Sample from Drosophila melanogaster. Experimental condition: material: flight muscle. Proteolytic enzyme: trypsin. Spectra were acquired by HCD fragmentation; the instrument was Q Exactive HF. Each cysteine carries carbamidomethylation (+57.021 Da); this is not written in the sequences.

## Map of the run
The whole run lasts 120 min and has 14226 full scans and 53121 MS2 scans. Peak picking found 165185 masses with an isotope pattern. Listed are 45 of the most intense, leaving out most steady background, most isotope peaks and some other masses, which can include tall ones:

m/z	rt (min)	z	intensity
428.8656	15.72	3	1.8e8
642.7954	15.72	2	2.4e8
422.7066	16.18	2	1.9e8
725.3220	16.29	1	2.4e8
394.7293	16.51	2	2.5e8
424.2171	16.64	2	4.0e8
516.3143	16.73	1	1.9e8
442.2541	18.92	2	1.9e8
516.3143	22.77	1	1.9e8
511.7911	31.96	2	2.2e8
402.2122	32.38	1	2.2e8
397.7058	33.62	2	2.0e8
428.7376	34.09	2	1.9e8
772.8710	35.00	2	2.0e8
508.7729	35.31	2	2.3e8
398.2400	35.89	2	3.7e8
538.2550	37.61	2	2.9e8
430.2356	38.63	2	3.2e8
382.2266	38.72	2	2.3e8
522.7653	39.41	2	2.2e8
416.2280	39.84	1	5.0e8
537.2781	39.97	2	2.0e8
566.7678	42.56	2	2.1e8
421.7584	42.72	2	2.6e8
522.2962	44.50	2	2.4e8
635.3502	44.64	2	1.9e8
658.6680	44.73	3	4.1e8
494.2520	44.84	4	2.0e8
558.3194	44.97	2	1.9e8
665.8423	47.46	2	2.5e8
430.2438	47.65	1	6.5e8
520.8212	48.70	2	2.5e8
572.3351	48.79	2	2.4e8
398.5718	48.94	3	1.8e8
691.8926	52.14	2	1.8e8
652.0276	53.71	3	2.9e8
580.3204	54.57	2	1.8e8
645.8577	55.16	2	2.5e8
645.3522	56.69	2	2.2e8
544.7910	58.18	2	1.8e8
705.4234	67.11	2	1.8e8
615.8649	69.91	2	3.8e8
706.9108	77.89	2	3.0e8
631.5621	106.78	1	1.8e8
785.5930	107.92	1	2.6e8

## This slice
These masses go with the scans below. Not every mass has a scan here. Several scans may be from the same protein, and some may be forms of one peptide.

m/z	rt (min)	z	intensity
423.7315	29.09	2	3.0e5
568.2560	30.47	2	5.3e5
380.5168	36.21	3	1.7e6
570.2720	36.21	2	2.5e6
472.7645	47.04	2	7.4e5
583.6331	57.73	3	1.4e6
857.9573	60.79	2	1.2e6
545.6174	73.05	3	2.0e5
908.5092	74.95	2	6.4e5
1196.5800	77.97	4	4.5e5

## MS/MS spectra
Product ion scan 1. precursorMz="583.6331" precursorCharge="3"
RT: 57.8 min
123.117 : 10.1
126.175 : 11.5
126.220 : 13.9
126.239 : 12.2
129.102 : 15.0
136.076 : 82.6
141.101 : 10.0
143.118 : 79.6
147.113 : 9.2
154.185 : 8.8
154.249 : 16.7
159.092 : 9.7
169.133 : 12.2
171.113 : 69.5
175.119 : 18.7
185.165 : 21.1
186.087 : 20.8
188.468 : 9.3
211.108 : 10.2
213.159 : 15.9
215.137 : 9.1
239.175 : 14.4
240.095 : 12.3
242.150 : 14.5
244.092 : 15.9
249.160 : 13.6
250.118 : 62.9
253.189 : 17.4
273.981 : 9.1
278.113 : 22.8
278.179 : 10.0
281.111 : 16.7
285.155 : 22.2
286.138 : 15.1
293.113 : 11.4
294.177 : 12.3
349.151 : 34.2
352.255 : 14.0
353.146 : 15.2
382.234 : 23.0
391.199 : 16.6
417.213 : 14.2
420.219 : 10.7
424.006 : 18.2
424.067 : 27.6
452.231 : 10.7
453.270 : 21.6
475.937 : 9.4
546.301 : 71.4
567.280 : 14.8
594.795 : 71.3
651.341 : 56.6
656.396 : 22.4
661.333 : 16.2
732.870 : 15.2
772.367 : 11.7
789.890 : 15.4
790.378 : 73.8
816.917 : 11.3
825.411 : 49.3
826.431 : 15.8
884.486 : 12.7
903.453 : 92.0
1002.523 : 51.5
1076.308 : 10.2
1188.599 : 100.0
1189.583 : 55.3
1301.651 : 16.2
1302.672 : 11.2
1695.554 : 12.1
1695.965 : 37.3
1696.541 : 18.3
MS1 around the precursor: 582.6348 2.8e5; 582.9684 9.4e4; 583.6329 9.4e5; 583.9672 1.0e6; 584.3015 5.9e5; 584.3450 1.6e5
Fragment matches: y1 = 147.113 | y4 = 546.301 | y5 = 661.333 | y6 = 790.378 | y7 = 903.453 | y7²⁺ = 452.231 | y8 = 1002.523 | y10 = 1188.599 | y10²⁺ = 594.795 | y11²⁺ = 651.341 | y12²⁺ = 732.870 | y13²⁺ = 789.890 | y14²⁺ = 825.411 | b2 = 171.113 | b3 = 285.155 | y1-H2O = 129.102 | y6-H2O = 772.367 | a2 = 143.118 | VL-CO internal = 185.165 | AN internal = 186.087 | VL internal = 213.159 | DQ internal = 244.092 | NY-CO internal = 250.118 | NY internal = 278.113 | GEV internal = 286.138 | ANY internal = 349.151 | NYL internal = 391.199 | imm(Y) = 136.076
Assignment: VANYLGEVLEDQRDK
Certainty: confident, 99%
From: V-type proton ATPase subunit C (Vha44, Q9V7N5)

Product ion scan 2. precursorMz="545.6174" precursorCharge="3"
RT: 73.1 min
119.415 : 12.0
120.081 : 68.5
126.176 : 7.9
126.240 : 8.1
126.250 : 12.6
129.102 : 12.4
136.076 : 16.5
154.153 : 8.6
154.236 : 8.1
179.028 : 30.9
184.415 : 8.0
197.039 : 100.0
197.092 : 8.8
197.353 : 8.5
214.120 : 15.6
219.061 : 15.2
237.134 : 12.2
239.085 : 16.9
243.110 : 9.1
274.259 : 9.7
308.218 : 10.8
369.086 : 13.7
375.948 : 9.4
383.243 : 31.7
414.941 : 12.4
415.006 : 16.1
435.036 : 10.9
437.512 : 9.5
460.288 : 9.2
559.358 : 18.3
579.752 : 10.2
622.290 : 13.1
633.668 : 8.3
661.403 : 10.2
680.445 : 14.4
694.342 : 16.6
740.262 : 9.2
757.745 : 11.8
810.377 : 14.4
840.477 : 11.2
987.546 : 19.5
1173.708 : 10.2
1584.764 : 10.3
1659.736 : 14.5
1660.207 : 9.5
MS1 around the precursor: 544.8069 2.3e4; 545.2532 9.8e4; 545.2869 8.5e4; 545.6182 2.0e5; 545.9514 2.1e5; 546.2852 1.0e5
Fragment matches: y3 = 383.243 | y6 = 680.445 | y7 = 840.477 | y8 = 987.546 | b2 = 214.120 | y1-H2O = 129.102 | b2-NH3 = 197.092 | imm(F) = 120.081
Assignment: VNFSEAFCALIHVK
Certainty: probable, 90%
From: V-type proton ATPase subunit C (Vha44, Q9V7N5)

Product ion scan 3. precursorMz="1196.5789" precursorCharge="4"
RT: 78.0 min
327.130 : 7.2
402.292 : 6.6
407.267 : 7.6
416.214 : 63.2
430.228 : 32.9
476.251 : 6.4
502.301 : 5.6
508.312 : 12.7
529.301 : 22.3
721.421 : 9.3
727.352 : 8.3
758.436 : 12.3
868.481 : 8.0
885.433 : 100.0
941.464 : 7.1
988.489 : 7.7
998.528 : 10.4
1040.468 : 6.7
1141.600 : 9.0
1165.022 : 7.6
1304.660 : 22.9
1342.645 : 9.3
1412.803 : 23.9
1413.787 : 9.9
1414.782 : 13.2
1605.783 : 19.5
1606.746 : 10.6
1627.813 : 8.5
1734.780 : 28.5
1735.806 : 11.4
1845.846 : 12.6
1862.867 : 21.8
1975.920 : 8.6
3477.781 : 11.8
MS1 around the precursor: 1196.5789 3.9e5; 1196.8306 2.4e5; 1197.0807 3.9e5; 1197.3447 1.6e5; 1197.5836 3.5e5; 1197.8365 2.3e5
Fragment matches: y3 = 407.267 | y4 = 508.312 | y6 = 721.421 | y7 = 868.481 | y9 = 1141.600 | y10 = 1304.660 | y13 = 1605.783 | y14 = 1734.780 | y15 = 1862.867 | y16 = 1975.920 | y16²⁺ = 988.489 | y15-NH3 = 1845.846 | SSQL internal = 416.214
Assignment: VMAN[Deamidated]DWLTNYEKITDMIVPRSSQLIQEDADYCLFNVTLFK as its M+1 isotope
Certainty: unlikely, 35%
Competing matches: VMANDWLTN[Deamidated]YEKITDMIVPRSSQLIQEDADYCLFNVTLFK as its M+1 isotope (unlikely, 30%); VMANDWLTNYEKITDMIVPRSSQLIQEDADYCLFNVTLFK as its M+2 isotope (unlikely, 15%); VMANDWLTNYEKITDMIVPRSSQ[Deamidated]LIQEDADYCLFNVTLFK as its M+1 isotope (unlikely, 10%)
The extra dalton could be deamidation or an isotope peak.
From: V-type proton ATPase subunit C (Vha44, Q9V7N5)

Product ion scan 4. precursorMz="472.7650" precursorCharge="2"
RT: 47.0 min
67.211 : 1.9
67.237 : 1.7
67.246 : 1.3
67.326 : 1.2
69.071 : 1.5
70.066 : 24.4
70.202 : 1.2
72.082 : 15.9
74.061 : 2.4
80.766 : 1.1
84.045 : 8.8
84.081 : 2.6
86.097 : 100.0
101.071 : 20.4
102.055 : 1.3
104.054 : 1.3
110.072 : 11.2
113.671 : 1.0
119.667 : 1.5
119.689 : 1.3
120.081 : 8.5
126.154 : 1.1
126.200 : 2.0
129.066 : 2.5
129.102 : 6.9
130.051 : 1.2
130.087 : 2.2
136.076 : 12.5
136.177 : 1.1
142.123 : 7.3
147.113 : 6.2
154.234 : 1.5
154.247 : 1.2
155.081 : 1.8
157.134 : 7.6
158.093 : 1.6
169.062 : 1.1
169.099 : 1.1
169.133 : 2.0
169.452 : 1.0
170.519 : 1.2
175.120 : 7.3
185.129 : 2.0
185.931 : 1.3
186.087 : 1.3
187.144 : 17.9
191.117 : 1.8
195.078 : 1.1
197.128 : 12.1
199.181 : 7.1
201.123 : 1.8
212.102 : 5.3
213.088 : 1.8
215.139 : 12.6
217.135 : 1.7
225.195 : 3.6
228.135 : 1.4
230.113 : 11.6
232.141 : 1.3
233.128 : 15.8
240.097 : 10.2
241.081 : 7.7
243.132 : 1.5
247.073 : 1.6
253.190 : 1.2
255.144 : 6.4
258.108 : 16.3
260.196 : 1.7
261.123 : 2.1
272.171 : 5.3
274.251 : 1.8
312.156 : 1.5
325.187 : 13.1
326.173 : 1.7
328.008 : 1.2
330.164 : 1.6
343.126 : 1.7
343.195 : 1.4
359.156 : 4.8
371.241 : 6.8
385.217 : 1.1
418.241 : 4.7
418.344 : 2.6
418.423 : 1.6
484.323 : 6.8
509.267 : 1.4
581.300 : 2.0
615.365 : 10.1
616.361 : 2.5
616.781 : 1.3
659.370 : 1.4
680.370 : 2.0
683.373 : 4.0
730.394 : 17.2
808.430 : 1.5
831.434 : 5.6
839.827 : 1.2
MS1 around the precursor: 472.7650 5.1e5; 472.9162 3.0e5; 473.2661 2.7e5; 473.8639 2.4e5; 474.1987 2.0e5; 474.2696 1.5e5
Fragment matches: y1 = 175.120 | y2 = 272.171 | y3 = 371.241 | y4 = 484.323 | y5 = 615.365 | y6 = 730.394 | y7 = 831.434 | b2 = 215.139 | b3 = 330.164 | y1-NH3 = 158.093 | y2-NH3 = 255.144 | b2-H2O = 197.128 | b3-H2O = 312.156 | a2 = 187.144 | DM internal = 247.073 | imm(P) = 70.066 | imm(V) = 72.082 | imm(T) = 74.061 | imm(L/I) = 86.097 | imm(M) = 104.054
Assignment: ITDMIVPR
Certainty: confident, 99%
From: V-type proton ATPase subunit C (Vha44, Q9V7N5)
Looks chimeric with: LLDEHQVYSVGR/3 at m/z 472.58, with y2 = 232.141 | y4 = 418.241 | y5 = 581.300 | y6 = 680.370 | y7 = 808.430

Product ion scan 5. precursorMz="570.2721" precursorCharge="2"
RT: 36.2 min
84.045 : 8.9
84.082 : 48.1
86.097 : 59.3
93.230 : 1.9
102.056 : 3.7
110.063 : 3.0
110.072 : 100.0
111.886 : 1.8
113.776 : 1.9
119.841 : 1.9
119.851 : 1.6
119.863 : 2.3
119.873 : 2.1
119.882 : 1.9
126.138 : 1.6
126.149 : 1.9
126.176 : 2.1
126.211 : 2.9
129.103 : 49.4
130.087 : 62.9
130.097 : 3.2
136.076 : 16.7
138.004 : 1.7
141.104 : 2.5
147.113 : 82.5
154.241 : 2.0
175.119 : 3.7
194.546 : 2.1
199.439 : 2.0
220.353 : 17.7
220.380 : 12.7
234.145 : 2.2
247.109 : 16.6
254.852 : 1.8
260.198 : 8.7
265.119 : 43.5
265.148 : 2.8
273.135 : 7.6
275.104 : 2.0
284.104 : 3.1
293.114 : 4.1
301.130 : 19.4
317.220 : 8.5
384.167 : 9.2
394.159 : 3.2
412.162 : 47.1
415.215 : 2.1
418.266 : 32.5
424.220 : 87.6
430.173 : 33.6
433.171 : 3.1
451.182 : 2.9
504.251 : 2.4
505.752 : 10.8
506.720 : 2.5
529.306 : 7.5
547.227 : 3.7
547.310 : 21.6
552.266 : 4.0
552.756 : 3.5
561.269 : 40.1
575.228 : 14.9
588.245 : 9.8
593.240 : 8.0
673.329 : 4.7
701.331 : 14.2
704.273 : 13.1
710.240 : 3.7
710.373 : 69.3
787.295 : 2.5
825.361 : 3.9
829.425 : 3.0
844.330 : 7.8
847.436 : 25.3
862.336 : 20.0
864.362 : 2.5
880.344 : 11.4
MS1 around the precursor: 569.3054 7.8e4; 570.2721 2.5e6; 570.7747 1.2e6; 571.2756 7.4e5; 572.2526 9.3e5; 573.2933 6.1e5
Fragment matches: y1 = 147.113 | y2 = 260.198 | y3 = 317.220 | y4 = 418.266 | y5 = 547.310 | y6 = 710.373 | y7 = 847.436 | y7²⁺ = 424.220 | y8²⁺ = 505.752 | b2 = 293.114 | b3 = 430.173 | b4 = 593.240 | b7 = 880.344 | y1-H2O = 129.103 | y1-NH3 = 130.087 | y7-H2O = 829.425 | y7-H2O²⁺ = 415.215 | b2-H2O = 275.104 | b4-H2O = 575.228 | b5-H2O = 704.273 | b7-H2O = 862.336 | a1 = 102.056 | a2 = 265.119 | prec-H2O²⁺ = 561.269 | YH-CO internal = 273.135 | YH internal = 301.130 | YET internal = 394.159 | YETG internal = 451.182 | imm(E-H2O) = 84.045 | imm(K-NH3) = 84.082 | imm(L/I) = 86.097 | imm(H) = 110.072 | imm(Y) = 136.076
Assignment: EYHYETGIK
Certainty: confident, 99%
From: Uncharacterized protein, isoform C (Dmel\CG8927, Q9VEY0)

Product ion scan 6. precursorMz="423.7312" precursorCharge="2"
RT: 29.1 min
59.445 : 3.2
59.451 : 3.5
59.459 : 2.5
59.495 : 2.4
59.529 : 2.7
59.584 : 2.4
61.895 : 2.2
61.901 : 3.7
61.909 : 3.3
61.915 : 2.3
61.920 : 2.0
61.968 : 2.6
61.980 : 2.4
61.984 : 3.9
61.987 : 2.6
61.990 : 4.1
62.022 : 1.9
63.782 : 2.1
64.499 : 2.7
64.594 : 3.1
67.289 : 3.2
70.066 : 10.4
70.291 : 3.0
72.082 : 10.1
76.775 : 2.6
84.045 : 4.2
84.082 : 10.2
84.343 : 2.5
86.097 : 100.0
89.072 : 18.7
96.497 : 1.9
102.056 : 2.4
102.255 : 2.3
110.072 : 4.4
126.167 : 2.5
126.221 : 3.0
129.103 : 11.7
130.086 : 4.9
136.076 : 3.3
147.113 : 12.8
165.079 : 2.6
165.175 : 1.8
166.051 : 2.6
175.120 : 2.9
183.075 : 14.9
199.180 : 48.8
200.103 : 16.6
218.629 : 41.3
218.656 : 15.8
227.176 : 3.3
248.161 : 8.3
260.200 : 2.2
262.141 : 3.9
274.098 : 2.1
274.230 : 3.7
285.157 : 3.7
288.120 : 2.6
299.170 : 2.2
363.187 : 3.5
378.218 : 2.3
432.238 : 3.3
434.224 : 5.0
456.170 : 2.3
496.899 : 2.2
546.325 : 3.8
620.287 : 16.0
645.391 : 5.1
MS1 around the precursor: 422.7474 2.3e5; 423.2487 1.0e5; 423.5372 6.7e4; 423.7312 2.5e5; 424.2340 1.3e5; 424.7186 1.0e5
Fragment matches: y1 = 147.113 | y2 = 262.141 | y3 = 363.187 | y4 = 434.224 | y6 = 620.287 | b2 = 227.176 | y1-H2O = 129.103 | y1-NH3 = 130.086 | a2 = 199.180 | ATD internal = 288.120 | imm(E-H2O) = 84.045 | imm(K-NH3) = 84.082 | imm(L/I) = 86.097 | imm(E) = 102.056
Assignment: LIGEATDK
Certainty: confident, 98%
From: 60 kDa heat shock protein homolog 1, mitochondrial (Hsp60B, Q9VPS5)

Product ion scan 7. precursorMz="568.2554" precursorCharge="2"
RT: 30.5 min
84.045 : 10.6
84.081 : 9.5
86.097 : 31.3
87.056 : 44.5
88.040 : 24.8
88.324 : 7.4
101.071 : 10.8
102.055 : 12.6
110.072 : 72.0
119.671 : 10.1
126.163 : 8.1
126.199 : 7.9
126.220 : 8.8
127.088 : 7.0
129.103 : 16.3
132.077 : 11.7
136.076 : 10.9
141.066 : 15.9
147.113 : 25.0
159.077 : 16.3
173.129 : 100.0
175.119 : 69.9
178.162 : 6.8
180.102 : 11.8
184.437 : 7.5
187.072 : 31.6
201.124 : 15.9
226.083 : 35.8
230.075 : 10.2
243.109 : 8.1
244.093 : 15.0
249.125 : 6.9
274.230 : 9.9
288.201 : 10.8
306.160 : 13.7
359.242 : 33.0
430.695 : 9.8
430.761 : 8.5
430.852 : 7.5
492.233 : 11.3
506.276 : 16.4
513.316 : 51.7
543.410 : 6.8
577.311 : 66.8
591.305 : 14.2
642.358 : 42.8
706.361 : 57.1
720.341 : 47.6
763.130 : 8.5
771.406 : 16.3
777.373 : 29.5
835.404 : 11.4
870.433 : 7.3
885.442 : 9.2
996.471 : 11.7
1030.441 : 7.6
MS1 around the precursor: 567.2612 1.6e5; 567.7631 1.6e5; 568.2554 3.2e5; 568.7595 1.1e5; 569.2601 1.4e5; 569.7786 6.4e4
Fragment matches: y1 = 175.119 | y2 = 288.201 | y3 = 359.242 | y4 = 506.276 | y5 = 577.311 | y6 = 706.361 | y7 = 835.404 | b2 = 187.072 | y5-CH4SO = 513.316 | y6-CH4SO = 642.358 | y7-CH4SO = 771.406 | y8-CH4SO = 885.442 | a2 = 159.077 | imm(E-H2O) = 84.045 | imm(L/I) = 86.097 | imm(N) = 87.056 | imm(D) = 88.040 | imm(E) = 102.055
Assignment: ADNEEAM[Oxidation]AIR
Certainty: confident, 99%
From: 6-phosphofructo 2-kinase/fructose 2,6-bisphosphatase long form (Pfrx, Q9VWH7)

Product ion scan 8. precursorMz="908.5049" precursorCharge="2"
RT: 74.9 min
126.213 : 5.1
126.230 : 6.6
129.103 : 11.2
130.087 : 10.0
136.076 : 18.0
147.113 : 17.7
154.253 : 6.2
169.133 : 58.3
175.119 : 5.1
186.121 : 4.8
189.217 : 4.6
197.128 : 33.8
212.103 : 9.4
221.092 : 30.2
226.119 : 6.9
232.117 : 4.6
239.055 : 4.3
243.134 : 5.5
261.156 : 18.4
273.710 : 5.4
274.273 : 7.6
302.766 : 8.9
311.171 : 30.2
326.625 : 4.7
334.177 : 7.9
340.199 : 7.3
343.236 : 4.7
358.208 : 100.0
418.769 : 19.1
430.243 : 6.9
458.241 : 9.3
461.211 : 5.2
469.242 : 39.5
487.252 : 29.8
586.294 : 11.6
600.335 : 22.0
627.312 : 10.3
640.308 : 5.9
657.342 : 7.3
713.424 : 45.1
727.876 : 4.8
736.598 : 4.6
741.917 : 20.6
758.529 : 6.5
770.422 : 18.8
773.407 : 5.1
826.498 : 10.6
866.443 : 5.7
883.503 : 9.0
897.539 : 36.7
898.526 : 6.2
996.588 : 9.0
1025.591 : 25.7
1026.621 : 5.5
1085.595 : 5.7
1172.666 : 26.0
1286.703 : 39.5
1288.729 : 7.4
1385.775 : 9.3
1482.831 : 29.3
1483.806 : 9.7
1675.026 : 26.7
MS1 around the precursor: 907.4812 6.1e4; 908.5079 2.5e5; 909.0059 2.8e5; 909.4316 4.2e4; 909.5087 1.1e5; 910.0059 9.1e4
Fragment matches: y1 = 147.113 | y2 = 261.156 | y3 = 358.208 | y4 = 487.252 | y5 = 600.335 | y6 = 713.424 | y7 = 826.498 | y8 = 897.539 | y9 = 1025.591 | y10 = 1172.666 | y11 = 1286.703 | y12 = 1385.775 | y13 = 1482.831 | y13²⁺ = 741.917 | b2 = 221.092 | b3 = 334.177 | y1-H2O = 129.103 | y1-NH3 = 130.087 | y3-H2O = 340.199 | y4-H2O = 469.242 | b6-NH3 = 627.312 | b7-H2O = 773.407 | PV-CO internal = 169.133 | PV internal = 197.128 | PN internal = 212.103 | IE internal = 243.134 | PVN internal = 311.171 | PVNF internal = 458.241 | NFQA internal = 461.211 | PVNFQ internal = 586.294 | imm(Y) = 136.076
Assignment: YGLPVNFQAILIEPNK
Certainty: confident, 99%
From: V-type proton ATPase subunit C (Vha44, Q9V7N5)

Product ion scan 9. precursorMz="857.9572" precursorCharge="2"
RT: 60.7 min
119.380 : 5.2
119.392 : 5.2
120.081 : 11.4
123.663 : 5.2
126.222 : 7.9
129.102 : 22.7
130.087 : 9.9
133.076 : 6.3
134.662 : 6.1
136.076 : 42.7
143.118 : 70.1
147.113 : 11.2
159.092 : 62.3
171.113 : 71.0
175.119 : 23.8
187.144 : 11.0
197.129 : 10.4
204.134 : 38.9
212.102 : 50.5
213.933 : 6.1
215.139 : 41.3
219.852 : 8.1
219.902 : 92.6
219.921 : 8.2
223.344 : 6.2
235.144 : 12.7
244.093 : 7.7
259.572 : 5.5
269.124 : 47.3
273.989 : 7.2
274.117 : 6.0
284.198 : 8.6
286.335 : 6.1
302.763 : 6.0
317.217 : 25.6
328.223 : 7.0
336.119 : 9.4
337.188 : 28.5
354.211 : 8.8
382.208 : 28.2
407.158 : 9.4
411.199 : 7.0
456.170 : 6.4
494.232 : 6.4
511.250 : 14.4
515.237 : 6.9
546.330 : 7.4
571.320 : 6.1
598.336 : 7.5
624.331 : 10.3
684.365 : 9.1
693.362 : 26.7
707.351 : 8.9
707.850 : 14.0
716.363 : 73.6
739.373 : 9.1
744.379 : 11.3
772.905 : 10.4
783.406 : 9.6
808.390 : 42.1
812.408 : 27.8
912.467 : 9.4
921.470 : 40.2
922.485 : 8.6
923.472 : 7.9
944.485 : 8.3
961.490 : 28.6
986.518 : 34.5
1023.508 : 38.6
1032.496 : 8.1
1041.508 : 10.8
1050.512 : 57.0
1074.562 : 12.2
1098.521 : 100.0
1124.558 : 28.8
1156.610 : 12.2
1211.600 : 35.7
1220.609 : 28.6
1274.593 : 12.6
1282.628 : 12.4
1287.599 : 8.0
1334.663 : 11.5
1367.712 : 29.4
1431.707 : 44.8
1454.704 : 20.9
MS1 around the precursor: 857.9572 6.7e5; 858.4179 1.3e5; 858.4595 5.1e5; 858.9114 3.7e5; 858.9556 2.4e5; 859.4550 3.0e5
Fragment matches: y1 = 147.113 | y2 = 204.134 | y3 = 317.217 | y5 = 546.330 | y6 = 693.362 | y7 = 808.390 | y8 = 921.470 | y9 = 1050.512 | y11 = 1220.609 | y12 = 1334.663 | y13 = 1431.707 | y13²⁺ = 716.363 | y14²⁺ = 772.905 | b2 = 171.113 | b3 = 284.198 | y1-H2O = 129.102 | y1-NH3 = 130.087 | y9-CH4SO = 986.518 | y9-H2O = 1032.496 | y13-CH4SO = 1367.712 | y13-CH4SO²⁺ = 684.365 | y13-H2O²⁺ = 707.351 | y13-NH3²⁺ = 707.850 | a2 = 143.118 | PNG internal = 269.124 | LPNG internal = 382.208 | PNGLE internal = 511.250 | PNGLEI internal = 624.331
Assignment: AVLPNGLEIDM[Oxidation]TQLGK
Certainty: confident, 99%
From: Uncharacterized protein, isoform C (Dmel\CG8927, Q9VEY0)

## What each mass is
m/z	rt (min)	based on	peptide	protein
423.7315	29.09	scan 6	LIGEATDK	Hsp60B
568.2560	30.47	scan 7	ADNEEAM[Oxidation]AIR	Pfrx
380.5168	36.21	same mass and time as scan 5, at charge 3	EYHYETGIK	Uncharacterized protein, isoform C (Q9VEY0)
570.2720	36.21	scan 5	EYHYETGIK	Uncharacterized protein, isoform C (Q9VEY0)
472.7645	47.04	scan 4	ITDMIVPR	Vha44
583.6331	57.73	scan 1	VANYLGEVLEDQRDK	Vha44
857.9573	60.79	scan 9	AVLPNGLEIDM[Oxidation]TQLGK	Uncharacterized protein, isoform C (Q9VEY0)
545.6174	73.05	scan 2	VNFSEAFCALIHVK	Vha44
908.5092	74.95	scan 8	YGLPVNFQAILIEPNK	Vha44
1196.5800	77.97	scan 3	VMAN[Deamidated]DWLTNYEKITDMIVPRSSQLIQEDADYCLFNVTLFK as its M+1 isotope (uncertain)	Vha44

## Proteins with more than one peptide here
- Scans 1, 2, 3, 4 and 8: 5 peptides of V-type proton ATPase subunit C (Vha44, Q9V7N5). These scans cover residues 73-87, 641-680, 734-747 and 759-774 of its 836 residues.
- Scans 5 and 9: 2 peptides of Uncharacterized protein, isoform C (Dmel\CG8927, Q9VEY0). These scans cover residues 311-319 and 344-359 of its 371 residues.